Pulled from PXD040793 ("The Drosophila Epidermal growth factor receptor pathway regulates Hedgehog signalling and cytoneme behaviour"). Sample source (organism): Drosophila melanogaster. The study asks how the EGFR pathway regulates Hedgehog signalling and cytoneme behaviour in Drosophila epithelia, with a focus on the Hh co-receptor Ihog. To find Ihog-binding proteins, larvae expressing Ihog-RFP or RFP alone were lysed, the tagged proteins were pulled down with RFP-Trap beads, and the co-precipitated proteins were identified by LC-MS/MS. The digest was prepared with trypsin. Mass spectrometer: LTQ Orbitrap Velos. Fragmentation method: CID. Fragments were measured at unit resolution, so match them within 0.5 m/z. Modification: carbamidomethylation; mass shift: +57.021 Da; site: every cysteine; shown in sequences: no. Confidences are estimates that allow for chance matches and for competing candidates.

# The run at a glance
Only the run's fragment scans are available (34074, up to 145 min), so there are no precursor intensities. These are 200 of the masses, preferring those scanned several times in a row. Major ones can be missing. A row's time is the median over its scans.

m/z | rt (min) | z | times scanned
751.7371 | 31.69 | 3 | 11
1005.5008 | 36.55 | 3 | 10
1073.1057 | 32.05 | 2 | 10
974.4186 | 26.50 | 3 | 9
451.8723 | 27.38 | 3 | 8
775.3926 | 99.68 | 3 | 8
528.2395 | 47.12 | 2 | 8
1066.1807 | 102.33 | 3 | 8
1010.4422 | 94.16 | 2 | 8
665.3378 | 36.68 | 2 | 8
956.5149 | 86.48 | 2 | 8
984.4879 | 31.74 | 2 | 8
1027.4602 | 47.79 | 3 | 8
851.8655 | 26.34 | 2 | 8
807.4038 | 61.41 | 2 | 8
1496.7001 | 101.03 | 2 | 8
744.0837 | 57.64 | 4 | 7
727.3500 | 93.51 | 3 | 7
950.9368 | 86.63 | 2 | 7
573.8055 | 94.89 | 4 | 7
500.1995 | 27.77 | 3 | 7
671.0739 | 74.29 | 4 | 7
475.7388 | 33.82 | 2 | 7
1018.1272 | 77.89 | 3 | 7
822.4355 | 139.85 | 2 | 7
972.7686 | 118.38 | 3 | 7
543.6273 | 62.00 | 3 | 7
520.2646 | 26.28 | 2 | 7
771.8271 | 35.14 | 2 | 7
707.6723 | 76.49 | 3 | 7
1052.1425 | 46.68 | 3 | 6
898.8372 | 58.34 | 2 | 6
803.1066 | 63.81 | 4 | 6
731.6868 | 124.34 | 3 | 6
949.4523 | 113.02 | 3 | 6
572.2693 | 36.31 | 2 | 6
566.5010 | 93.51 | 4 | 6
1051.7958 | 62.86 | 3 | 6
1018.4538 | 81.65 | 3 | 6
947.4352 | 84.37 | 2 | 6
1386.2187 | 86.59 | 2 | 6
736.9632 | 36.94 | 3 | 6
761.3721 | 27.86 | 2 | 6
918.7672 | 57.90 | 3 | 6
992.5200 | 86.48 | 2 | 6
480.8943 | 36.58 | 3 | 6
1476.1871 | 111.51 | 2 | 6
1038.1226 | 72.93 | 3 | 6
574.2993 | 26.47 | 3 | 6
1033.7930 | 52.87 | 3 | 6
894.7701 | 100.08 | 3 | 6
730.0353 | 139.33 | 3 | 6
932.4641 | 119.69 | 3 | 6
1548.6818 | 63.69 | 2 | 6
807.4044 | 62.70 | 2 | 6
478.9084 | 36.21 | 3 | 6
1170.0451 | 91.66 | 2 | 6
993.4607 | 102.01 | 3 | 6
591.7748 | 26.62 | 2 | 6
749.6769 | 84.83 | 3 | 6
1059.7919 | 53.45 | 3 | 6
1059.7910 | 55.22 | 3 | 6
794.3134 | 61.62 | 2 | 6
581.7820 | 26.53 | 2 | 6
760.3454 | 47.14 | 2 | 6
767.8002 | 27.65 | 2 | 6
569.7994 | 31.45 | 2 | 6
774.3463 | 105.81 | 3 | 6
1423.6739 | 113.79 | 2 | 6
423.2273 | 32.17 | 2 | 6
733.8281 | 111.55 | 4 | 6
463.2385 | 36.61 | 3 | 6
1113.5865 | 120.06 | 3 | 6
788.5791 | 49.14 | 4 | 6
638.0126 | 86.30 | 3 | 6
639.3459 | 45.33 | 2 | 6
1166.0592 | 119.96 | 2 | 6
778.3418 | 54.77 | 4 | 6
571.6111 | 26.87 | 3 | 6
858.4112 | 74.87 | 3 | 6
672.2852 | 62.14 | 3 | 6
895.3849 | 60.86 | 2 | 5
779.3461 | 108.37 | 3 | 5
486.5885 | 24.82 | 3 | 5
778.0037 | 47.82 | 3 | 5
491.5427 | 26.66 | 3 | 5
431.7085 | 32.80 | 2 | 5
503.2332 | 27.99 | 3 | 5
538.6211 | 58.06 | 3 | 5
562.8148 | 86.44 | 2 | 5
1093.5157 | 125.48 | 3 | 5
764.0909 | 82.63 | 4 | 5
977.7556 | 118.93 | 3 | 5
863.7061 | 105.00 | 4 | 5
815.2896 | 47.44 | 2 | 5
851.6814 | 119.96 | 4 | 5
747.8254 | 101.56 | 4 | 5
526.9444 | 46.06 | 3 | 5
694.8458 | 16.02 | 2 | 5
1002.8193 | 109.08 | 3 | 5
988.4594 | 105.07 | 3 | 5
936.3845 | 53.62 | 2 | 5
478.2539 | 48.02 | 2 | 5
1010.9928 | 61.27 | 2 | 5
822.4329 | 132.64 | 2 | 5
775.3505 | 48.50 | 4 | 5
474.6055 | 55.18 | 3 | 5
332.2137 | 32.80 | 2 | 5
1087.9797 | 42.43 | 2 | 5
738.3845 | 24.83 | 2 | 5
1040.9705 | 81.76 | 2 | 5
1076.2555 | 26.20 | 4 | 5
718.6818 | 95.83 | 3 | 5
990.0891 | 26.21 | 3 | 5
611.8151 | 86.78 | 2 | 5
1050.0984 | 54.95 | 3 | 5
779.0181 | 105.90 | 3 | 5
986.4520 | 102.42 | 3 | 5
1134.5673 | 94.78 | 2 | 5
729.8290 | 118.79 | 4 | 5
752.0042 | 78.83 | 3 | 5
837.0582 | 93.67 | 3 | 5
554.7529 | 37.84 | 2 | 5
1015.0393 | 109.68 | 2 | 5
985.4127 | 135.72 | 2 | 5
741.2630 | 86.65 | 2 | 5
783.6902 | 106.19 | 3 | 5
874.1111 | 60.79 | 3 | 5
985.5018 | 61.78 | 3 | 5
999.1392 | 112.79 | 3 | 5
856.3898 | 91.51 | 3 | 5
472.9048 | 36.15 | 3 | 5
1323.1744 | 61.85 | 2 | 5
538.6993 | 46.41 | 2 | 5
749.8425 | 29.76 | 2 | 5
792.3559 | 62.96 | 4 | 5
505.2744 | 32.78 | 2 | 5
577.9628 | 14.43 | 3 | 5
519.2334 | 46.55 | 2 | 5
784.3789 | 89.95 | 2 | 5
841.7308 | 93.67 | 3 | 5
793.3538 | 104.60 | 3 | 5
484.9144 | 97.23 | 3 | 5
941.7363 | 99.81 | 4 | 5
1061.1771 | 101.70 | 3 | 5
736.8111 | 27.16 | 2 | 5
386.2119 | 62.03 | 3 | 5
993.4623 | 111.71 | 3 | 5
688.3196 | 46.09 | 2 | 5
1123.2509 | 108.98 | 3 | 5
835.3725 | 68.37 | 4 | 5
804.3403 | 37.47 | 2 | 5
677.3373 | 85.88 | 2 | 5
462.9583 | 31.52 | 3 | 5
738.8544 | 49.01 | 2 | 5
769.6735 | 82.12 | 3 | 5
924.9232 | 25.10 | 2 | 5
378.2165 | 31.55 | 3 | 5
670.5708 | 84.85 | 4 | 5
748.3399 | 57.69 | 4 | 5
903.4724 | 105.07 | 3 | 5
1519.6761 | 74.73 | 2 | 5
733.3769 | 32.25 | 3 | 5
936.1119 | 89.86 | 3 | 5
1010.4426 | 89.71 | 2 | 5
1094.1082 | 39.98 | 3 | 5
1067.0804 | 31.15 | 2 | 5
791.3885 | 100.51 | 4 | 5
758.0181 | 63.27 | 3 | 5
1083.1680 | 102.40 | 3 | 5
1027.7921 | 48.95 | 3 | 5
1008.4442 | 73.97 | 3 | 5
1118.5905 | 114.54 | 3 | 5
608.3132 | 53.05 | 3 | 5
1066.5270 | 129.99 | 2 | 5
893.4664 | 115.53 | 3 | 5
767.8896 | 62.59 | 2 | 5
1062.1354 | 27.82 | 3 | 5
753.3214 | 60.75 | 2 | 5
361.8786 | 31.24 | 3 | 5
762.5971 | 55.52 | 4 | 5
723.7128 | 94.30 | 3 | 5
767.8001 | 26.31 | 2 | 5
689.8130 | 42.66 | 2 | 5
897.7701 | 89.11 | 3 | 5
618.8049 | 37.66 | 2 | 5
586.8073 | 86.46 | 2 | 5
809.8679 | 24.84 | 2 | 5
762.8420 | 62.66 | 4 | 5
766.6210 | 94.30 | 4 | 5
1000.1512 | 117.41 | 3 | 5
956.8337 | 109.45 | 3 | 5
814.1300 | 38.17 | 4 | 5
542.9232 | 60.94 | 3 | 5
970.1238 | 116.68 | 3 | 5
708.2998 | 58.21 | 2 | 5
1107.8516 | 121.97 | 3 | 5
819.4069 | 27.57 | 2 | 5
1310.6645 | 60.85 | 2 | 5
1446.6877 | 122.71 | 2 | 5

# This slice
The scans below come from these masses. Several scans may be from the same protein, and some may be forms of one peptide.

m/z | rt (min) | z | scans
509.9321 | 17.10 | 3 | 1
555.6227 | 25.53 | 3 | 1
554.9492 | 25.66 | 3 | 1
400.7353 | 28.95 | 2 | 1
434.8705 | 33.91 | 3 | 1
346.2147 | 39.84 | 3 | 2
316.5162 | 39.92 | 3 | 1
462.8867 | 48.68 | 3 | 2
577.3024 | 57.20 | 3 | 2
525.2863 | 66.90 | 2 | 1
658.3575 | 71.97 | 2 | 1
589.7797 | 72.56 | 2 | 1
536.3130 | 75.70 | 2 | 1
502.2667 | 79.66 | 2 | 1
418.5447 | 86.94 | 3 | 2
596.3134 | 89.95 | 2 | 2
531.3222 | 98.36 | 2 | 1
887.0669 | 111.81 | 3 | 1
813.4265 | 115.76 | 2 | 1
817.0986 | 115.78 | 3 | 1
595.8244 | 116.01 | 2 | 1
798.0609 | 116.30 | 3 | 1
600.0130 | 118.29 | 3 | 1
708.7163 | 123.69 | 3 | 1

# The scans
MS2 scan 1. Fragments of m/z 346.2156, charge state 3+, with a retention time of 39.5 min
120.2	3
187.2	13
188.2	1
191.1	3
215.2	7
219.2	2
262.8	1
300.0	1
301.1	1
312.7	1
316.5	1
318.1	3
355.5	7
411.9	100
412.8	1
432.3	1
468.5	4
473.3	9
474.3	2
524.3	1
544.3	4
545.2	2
Identified fragments:
355.5: y6^2+
411.9: y7^2+
468.5: y8^2+
215.2: b2
187.2: a2
What it could be:
1) TLIGQHIVR (confidence 90%)
Source protein: Torsin-like protein (Torsin, O77277)

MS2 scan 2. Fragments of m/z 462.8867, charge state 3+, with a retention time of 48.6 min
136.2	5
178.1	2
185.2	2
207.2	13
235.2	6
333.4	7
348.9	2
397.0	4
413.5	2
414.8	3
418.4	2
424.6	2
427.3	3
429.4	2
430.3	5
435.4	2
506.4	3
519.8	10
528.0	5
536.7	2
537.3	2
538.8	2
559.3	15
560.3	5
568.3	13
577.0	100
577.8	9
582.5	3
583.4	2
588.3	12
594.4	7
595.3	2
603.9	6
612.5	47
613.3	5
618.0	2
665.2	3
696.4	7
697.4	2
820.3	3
Identified fragments:
559.3: y4
696.4: y5
519.8: y8^2+
577.0: y9^2+
612.5: y10^2+
235.2: b2
414.8: b7^2+
528.0: b9^2+
207.2: a2
560.3: y4 13C
697.4: y5 13C
What it could be:
1) YANDNIHPEWK (confidence 99%)
Source protein: RH23112p (JhI-26, Q8IGH1)

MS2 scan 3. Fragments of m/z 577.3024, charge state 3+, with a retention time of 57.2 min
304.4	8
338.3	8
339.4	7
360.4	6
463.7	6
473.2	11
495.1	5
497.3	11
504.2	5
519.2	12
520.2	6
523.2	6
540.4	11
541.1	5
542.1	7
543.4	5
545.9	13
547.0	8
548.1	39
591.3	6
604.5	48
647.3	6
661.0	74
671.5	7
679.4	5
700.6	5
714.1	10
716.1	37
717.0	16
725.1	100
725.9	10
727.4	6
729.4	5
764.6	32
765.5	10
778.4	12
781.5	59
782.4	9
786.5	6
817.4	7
Identified fragments:
304.4: y2
778.4: y6
497.3: y9^2+
548.1: y10^2+
604.5: y11^2+
661.0: y12^2+
725.1: y13^2+
781.5: y14^2+
523.2: b5
714.1: b14^2+
What it could be:
1) APIQIITGSAGCKEER (confidence 99%)
Source protein: Purple acid phosphatase (Dmel\CG1637, Q9VZ58)

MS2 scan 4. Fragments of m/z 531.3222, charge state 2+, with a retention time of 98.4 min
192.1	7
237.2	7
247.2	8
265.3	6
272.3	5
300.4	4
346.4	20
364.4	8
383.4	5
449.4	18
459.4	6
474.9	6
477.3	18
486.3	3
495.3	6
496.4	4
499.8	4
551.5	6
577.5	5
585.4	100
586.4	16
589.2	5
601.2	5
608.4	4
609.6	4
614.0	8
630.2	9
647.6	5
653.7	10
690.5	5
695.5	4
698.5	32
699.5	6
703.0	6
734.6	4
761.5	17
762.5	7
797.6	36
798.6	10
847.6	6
Identified fragments:
585.4: y5
698.5: y6
797.6: y7
265.3: b2
364.4: b3
477.3: b4
383.4: y3-18
247.2: b2-18
346.4: b3-18
459.4: b4-18
237.2: a2
449.4: a4
586.4: y5 13C
699.5: y6 13C
798.6: y7 13C
What it could be:
1) YTVLPSILR (confidence 98%)
Source protein: RH23112p (JhI-26, Q8IGH1)

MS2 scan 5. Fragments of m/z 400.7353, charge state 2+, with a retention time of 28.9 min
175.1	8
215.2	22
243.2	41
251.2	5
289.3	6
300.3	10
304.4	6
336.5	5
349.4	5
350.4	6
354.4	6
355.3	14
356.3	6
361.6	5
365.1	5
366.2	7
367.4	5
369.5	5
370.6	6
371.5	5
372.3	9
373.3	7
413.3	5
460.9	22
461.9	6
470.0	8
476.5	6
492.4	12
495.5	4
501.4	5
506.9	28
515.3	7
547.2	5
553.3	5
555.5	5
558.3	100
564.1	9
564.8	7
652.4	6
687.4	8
Identified fragments:
175.1: y1
289.3: y2
501.4: y4
558.3: y5
687.4: y6
243.2: b2
300.3: b3
413.3: b4
215.2: a2
What it could be:
1) LEGIVNR (confidence 80%)
Source protein: 26S proteasome non-ATPase regulatory subunit 1 (Rpn2, Q9V3P6), if the peptide is right

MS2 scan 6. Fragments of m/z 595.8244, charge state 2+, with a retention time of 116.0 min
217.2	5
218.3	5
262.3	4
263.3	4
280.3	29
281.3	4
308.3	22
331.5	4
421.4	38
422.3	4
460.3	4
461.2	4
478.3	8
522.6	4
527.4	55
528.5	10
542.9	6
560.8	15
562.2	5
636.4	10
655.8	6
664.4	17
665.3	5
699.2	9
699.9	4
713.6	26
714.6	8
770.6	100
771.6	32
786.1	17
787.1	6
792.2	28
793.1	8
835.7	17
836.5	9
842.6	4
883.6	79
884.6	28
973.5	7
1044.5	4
Identified fragments:
218.3: y2
331.5: y3
527.4: y5
713.6: y6
770.6: y7
883.6: y8
308.3: b2
421.4: b3
478.3: b4
664.4: b5
973.5: b8
1044.5: b9
460.3: b4-18
842.6: b7-18
280.3: a2
636.4: a5
422.3: b3 13C
528.5: y5 13C
665.3: b5 13C
714.6: y6 13C
771.6: y7 13C
884.6: y8 13C
What it could be:
1) CFLGWPVLAK (confidence 99%)
Source protein: LP16703p (CG7587-RA, D3DMY9)

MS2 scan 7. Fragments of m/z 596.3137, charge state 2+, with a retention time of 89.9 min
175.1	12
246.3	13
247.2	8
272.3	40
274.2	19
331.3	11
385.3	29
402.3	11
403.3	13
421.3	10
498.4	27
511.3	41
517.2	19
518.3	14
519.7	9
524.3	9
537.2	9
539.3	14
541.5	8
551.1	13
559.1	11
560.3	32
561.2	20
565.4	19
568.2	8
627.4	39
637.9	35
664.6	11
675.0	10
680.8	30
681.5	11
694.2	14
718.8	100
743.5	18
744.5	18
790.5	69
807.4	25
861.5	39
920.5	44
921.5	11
Identified fragments:
175.1: y1
272.3: y2
385.3: y3
498.4: y4
627.4: y5
790.5: y6
861.5: y7
511.3: y8^2+
331.3: b3
402.3: b4
565.4: b5
694.2: b6
807.4: b7
920.5: b8
921.5: b8 13C
What it could be:
1) LGCAYELIPR (confidence 99%)
Source protein: CG15717-PA (Dmel\CG15717, Q9VYG8)

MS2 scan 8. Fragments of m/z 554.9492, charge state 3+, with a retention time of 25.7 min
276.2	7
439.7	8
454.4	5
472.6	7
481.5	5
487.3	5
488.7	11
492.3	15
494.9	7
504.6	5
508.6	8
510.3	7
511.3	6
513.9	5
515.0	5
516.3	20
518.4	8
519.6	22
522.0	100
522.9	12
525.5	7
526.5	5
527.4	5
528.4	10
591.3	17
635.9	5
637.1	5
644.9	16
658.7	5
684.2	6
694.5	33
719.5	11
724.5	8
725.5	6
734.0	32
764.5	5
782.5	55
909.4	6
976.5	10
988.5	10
Identified fragments:
276.2: y2
492.3: y4
591.3: y5
719.5: y6
734.0: y12^2+
782.5: y13^2+
522.0: y13^3+
694.5: b12^2+
764.5: b7-17
What it could be:
1) VPVKNENYQVTDEK (confidence 99%)
Source protein: Alpha-mannosidase (LManV, Q9VLI0)

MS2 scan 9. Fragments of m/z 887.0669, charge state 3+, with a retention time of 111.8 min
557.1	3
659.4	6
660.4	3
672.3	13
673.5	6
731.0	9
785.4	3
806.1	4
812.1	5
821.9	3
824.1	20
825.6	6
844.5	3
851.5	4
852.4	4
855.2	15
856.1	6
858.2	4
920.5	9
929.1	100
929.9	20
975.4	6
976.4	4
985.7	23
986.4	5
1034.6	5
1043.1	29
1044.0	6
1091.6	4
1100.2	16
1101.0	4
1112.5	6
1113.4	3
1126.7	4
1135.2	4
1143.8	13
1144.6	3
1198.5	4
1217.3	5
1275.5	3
Identified fragments:
659.4: y5
975.4: y8
1112.5: y9
1275.5: y10
731.0: y12^2+
824.1: y13^2+
929.1: y15^2+
985.7: y16^2+
1043.1: y17^2+
1100.2: y18^2+
1143.8: y19^2+
1217.3: y20^2+
672.3: b6-18
785.4: b7-18
660.4: y5 13C
976.4: y8 13C
1113.4: y9 13C
What it could be:
1) EPFSNDLPIWNAYHSNDYGYTR (confidence 99%)
Source protein: Purple acid phosphatase (Dmel\CG1637, Q9VZ58)

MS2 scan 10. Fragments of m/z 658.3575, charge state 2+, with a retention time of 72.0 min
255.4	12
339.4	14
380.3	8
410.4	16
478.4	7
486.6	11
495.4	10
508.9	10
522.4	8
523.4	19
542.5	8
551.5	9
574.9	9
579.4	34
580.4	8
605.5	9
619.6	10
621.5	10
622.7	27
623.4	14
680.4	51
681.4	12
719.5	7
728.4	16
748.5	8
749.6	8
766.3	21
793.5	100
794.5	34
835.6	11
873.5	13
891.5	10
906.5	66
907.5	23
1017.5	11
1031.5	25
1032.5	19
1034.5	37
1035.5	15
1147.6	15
Identified fragments:
522.4: y5
579.4: y6
680.4: y7
793.5: y8
906.5: y9
1034.5: y10
1147.6: y11
410.4: b4
523.4: b5
1017.5: y10-17
508.9: y10-18^2+
719.5: b7-18
495.4: a5
580.4: y6 13C
681.4: y7 13C
907.5: y9 13C
1035.5: y10 13C
What it could be:
1) APIQIITGSAGCK (confidence 99%)
Source protein: Purple acid phosphatase (Dmel\CG1637, Q9VZ58)

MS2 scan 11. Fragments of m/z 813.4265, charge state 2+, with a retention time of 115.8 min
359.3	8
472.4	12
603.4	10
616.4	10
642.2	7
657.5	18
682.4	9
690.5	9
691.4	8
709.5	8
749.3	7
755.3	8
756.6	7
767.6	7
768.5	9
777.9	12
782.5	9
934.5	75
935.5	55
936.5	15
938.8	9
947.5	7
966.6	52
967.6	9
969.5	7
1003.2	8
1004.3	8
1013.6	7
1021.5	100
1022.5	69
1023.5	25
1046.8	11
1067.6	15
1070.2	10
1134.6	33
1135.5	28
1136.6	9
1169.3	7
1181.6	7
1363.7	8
Identified fragments:
657.5: y5
756.6: y6
966.6: y8
1067.6: y9
1181.6: y10
969.5: b9
642.2: b6-18
967.6: y8 13C
What it could be:
1) VDETNTPLVSIFYK (confidence 90%)
Source protein: acid phosphatase (Acph-1, Q8I0P9)

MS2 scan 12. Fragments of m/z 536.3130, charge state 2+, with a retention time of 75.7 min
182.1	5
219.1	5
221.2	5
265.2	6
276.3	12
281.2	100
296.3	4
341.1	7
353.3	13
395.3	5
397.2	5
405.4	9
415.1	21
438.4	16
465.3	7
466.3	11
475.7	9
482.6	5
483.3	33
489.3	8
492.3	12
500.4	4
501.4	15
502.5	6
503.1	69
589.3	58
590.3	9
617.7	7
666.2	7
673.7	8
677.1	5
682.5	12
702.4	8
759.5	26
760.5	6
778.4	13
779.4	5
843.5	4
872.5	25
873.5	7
Identified fragments:
276.3: y2
405.4: y3
589.3: y5
702.4: y6
759.5: y7
872.5: y8
483.3: b5
500.4: y4-18
501.4: y4-17
182.1: b2-18
296.3: b3-17
353.3: b4-17
465.3: b5-18
466.3: b5-17
778.4: b8-18
502.5: y4-17 13C
590.3: y5 13C
760.5: y7 13C
873.5: y8 13C
What it could be:
1) QALGIALETR (confidence 99%)
Source protein: 26S proteasome non-ATPase regulatory subunit 1 (Rpn2, Q9V3P6)

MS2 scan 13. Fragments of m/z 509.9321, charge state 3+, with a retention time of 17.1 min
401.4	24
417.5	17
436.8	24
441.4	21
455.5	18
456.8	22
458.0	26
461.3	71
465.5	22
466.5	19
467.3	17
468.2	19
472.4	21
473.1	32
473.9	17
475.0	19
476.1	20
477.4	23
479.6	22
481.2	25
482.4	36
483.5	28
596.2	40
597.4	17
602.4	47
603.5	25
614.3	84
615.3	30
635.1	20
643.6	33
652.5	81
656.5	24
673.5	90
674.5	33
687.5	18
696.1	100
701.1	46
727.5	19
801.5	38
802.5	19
Identified fragments:
417.5: y3
602.4: y5
673.5: y6
801.5: y7
401.4: y7^2+
458.0: y8^2+
652.5: y11^2+
696.1: y12^2+
614.3: b5
727.5: b6
615.3: b5 13C
674.5: y6 13C
802.5: y7 13C
What it could be:
1) HSFQNLQANANKR (confidence 99%)
Source protein: Amphiphysin (Amph, Q7KLE5)

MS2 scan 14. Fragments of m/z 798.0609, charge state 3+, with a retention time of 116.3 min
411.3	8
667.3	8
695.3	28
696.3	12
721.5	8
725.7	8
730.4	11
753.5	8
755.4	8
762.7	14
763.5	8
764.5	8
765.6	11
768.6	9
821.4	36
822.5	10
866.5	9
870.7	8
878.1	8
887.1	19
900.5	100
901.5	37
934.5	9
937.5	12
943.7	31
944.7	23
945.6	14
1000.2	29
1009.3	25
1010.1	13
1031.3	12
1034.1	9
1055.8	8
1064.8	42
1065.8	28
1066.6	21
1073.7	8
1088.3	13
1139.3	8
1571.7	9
Identified fragments:
821.4: y7
411.3: y7^2+
934.5: y8
887.1: y15^2+
943.7: y16^2+
1000.2: y17^2+
667.3: y17^3+
1064.8: y18^2+
1571.7: b13
870.7: b15^2+
878.1: y15-18^2+
822.5: y7 13C
What it could be:
1) TYEILNTELHDELPALYDSR (confidence 90%)
Source protein: Amphiphysin (Amph, Q7KLE5)

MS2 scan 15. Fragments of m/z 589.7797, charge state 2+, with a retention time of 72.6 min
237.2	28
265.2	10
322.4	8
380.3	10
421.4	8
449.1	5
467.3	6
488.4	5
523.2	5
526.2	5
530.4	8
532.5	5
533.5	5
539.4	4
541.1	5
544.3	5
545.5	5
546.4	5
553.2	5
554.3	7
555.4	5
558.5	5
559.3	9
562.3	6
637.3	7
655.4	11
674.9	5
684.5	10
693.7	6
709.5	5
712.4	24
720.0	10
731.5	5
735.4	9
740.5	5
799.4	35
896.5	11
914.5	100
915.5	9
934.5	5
Identified fragments:
322.4: y2
421.4: y3
655.4: y5
712.4: y6
799.4: y7
914.5: y8
539.4: y9^2+
265.2: b2
380.3: b3
467.3: b4
896.5: y8-18
530.4: y9-18^2+
740.5: b7-18
237.2: a2
915.5: y8 13C
What it could be:
1) TYDSGAYVFR (confidence 99%)
Source protein: Alpha-mannosidase (LManV, Q9VLI0)

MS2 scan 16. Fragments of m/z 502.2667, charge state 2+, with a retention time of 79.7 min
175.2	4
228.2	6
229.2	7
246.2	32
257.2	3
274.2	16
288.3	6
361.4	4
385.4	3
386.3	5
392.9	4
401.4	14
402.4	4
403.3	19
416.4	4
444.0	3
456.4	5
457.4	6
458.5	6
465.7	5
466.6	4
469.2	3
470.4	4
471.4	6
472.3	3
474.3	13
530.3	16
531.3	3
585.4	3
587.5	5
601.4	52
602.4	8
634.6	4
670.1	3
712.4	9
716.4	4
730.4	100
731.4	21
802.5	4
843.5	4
Identified fragments:
175.2: y1
288.3: y2
401.4: y3
530.3: y4
601.4: y5
730.4: y6
843.5: y7
274.2: b2
403.3: b3
474.3: b4
716.4: b6
712.4: y6-18
385.4: b3-18
456.4: b4-18
585.4: b5-18
246.2: a2
402.4: y3 13C
531.3: y4 13C
602.4: y5 13C
731.4: y6 13C
What it could be:
1) CLEAELLR (confidence 99%)
Source protein: Torsin-like protein (Torsin, O77277)

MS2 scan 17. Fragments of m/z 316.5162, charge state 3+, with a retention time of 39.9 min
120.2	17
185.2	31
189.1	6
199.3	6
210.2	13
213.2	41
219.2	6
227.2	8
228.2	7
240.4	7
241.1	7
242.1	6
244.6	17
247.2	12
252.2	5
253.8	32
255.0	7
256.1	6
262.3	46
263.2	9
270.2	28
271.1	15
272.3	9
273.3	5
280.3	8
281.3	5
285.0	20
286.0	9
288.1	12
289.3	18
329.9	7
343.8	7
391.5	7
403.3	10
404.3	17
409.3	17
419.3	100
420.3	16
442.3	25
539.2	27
Identified fragments:
262.3: y2
409.3: y3
253.8: y4^2+
442.3: b4
539.2: b5
270.2: b5^2+
343.8: b6^2+
210.2: b2-18
120.2: imm(F)
What it could be:
1) KVVDPFSR (confidence 90%)
Source protein: Small ribosomal subunit protein eS1 (RpS3A, P55830)

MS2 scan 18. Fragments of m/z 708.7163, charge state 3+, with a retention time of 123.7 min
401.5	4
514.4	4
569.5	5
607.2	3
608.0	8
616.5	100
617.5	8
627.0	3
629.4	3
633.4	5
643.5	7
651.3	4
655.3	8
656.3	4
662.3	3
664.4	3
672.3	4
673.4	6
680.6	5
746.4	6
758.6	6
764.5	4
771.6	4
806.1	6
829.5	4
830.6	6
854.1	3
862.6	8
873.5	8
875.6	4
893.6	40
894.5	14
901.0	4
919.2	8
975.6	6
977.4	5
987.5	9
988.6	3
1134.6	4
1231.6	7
Identified fragments:
514.4: y4
643.5: y5
758.6: y6
873.5: y7
987.5: y8
1134.6: y9
1231.6: y10
616.5: y10^2+
901.0: y15^2+
651.3: b6
764.5: b7
893.6: b8
569.5: b10^2+
806.1: b14^2+
862.6: b15^2+
919.2: b16^2+
975.6: b17^2+
633.4: b6-18
746.4: b7-18
875.6: b8-18
894.5: b8 13C
988.6: y8 13C
What it could be:
1) SVHLLTLEPFNDDEILLR (confidence 99%)
Source protein: Alpha-mannosidase (LManV, Q9VLI0)

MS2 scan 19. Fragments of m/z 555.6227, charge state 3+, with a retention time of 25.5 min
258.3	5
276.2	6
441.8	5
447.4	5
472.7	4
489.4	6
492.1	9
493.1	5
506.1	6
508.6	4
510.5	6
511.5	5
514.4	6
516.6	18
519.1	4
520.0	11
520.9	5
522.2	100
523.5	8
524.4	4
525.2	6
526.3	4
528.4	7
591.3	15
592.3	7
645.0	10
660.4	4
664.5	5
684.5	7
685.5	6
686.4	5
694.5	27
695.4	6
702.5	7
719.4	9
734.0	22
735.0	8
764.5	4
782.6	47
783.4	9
Identified fragments:
276.2: y2
492.1: y4
591.3: y5
719.4: y6
441.8: y7^2+
684.5: y11^2+
734.0: y12^2+
782.6: y13^2+
522.2: y13^3+
694.5: b12^2+
592.3: y5 13C
What it could be:
1) VPVKNENYQVTDEK with an M+2 precursor (confidence 90%)
Source protein: Alpha-mannosidase (LManV, Q9VLI0)

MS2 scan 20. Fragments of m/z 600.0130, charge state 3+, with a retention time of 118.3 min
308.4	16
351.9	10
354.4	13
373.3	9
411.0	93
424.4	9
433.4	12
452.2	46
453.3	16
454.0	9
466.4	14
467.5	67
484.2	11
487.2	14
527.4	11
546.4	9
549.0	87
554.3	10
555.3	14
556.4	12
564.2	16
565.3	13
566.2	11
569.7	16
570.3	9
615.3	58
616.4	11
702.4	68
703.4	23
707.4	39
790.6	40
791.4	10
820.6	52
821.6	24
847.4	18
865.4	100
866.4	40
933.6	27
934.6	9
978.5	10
Identified fragments:
615.3: y5
308.4: y5^2+
702.4: y6
351.9: y6^2+
865.4: y7
433.4: y7^2+
978.5: y8
546.4: y9^2+
466.4: b4
707.4: b6
354.4: b6^2+
820.6: b7
411.0: b7^2+
933.6: b8
467.5: b8^2+
549.0: b9^2+
847.4: y7-18
616.4: y5 13C
703.4: y6 13C
866.4: y7 13C
934.6: b8 13C
What it could be:
1) RPLVLQLIYSPLDDR (confidence 99%)
Source protein: dynamin GTPase (Drp1, Q8IHG0)

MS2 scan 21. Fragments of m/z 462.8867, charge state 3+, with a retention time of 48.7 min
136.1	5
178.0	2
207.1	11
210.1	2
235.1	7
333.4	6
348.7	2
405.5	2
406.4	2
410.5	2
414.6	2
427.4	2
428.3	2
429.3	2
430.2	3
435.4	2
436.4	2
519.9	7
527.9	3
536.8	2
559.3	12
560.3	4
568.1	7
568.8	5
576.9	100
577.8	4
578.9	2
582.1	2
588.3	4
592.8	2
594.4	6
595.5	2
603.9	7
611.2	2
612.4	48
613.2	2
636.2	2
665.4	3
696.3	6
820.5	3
The same precursor as scan 2 and at about the same time. The peaks in common include that scan's b2, b7^2+, b9^2+, y4, y5, y8^2+, y9^2+ and y10^2+.
Identified fragments:
559.3: y4
696.3: y5
519.9: y8^2+
576.9: y9^2+
612.4: y10^2+
235.1: b2
414.6: b7^2+
527.9: b9^2+
207.1: a2
What it could be:
1) YANDNIHPEWK (confidence 99%)
Source protein: RH23112p (JhI-26, Q8IGH1)

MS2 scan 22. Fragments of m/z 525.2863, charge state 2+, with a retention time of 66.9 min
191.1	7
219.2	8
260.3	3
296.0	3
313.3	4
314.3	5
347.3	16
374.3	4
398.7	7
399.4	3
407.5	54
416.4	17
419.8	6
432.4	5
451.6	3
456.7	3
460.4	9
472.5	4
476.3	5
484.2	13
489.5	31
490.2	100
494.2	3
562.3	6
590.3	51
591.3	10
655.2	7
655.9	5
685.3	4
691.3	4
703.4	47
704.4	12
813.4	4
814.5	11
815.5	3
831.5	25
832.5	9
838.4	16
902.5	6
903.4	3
Identified fragments:
260.3: y2
374.3: y3
489.5: y4
590.3: y5
703.4: y6
831.5: y7
416.4: y7^2+
902.5: y8
219.2: b2
347.3: b3
460.4: b4
813.4: y7-18
814.5: y7-17
407.5: y7-18^2+
191.1: a2
591.3: y5 13C
704.4: y6 13C
815.5: y7-17 13C
832.5: y7 13C
What it could be:
1) FAQLTDNLK (confidence 99%)
Source protein: RH23112p (JhI-26, Q8IGH1)

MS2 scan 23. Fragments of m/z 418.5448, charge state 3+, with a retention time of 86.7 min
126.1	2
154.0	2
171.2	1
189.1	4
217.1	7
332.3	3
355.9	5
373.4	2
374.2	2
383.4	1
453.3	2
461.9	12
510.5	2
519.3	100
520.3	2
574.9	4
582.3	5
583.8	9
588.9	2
Identified fragments:
461.9: y7^2+
519.3: y8^2+
583.8: y9^2+
217.1: b2
332.3: b3
582.3: b5
355.9: b6^2+
510.5: y8-18^2+
574.9: y9-18^2+
189.1: a2
What it could be:
1) SEDHLQQIQR (confidence 80%)
Source protein: PH and SEC7 domain-containing protein (Efa6, E1JIT7), if the peptide is right

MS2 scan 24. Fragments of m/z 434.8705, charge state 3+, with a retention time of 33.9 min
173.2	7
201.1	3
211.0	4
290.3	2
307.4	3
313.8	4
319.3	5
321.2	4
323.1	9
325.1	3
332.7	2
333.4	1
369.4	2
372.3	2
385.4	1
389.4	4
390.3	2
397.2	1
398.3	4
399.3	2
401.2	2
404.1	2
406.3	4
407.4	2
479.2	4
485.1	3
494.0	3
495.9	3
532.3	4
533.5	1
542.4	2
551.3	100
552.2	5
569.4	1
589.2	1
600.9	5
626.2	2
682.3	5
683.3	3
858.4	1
Identified fragments:
369.4: y3
532.3: y4
858.4: y6
494.0: y7^2+
551.3: y8^2+
600.9: y9^2+
201.1: b2
495.9: b8^2+
173.2: a2
What it could be:
1) TVDQYYYGHR with an M+1 precursor (confidence 99%)
Source protein: Alpha-mannosidase (LManV, Q9VLI0)

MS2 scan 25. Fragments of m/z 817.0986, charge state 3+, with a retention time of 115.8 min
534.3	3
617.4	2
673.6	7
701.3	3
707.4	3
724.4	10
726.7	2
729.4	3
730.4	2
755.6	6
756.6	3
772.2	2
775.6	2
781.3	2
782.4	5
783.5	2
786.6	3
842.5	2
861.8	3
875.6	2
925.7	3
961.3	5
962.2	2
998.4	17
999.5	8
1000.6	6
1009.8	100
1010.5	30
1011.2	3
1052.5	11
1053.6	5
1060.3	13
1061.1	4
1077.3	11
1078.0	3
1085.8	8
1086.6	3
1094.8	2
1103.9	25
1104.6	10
Identified fragments:
729.4: y6
842.5: y7
1052.5: y9
755.6: y14^2+
925.7: y17^2+
1009.8: y19^2+
1060.3: y20^2+
1103.9: y21^2+
1053.6: y9 13C
What it could be:
1) SGVSTPAQVLGSAELPILADHVCK (confidence 90%)
Source protein: Tequila, isoform G (teq, Q9VSU2)

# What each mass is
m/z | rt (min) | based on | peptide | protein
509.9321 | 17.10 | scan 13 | HSFQNLQANANKR | Amph
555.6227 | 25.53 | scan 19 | VPVKNENYQVTDEK with an M+2 precursor | LManV
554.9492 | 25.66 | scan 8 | VPVKNENYQVTDEK | LManV
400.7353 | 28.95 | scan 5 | LEGIVNR (uncertain) | Rpn2, if the peptide is right
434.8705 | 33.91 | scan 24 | TVDQYYYGHR with an M+1 precursor | LManV
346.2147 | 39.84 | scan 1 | TLIGQHIVR | Torsin
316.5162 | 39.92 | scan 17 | KVVDPFSR | RpS3A
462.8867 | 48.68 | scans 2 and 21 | YANDNIHPEWK | JhI-26
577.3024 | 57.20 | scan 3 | APIQIITGSAGCKEER | Purple acid phosphatase (Q9VZ58)
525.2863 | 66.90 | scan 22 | FAQLTDNLK | JhI-26
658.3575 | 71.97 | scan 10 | APIQIITGSAGCK | Purple acid phosphatase (Q9VZ58)
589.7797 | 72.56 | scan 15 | TYDSGAYVFR | LManV
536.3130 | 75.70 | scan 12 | QALGIALETR | Rpn2
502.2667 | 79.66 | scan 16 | CLEAELLR | Torsin
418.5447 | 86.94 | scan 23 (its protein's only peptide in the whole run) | SEDHLQQIQR (uncertain) | Efa6, if the peptide is right (rests on one peptide)
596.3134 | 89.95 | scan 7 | LGCAYELIPR | CG15717-PA (Q9VYG8)
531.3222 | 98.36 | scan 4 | YTVLPSILR | JhI-26
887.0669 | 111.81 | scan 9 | EPFSNDLPIWNAYHSNDYGYTR | Purple acid phosphatase (Q9VZ58)
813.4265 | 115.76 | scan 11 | VDETNTPLVSIFYK | Acph-1
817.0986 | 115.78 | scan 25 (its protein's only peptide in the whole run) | SGVSTPAQVLGSAELPILADHVCK | teq (rests on one peptide)
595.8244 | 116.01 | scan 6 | CFLGWPVLAK | LP16703p (D3DMY9)
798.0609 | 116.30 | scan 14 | TYEILNTELHDELPALYDSR | Amph
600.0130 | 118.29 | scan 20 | RPLVLQLIYSPLDDR | Drp1
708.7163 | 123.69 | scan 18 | SVHLLTLEPFNDDEILLR | LManV

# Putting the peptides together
- Scans 1 and 16: 2 peptides of Torsin-like protein (Torsin, O77277). These scans cover residues 73-81 and 285-292 of its 340 residues.
- Scans 2, 4, 21 and 22: 3 peptides of RH23112p (JhI-26, Q8IGH1). These scans cover residues 29-37, 202-210 and 214-224 of its 455 residues.
- Scans 3, 9 and 10: 3 peptides of Purple acid phosphatase (Dmel\CG1637, Q9VZ58). These scans cover residues 373-410 of its 450 residues.
- Scans 8, 15, 18, 19 and 24: 4 peptides of Alpha-mannosidase (LManV, Q9VLI0). These scans cover residues 54-63, 498-511, 623-632 and 867-884 of its 982 residues.
- Scans 13 and 14: 2 peptides of Amphiphysin (Amph, Q7KLE5). These scans cover residues 150-162 and 181-200 of its 602 residues.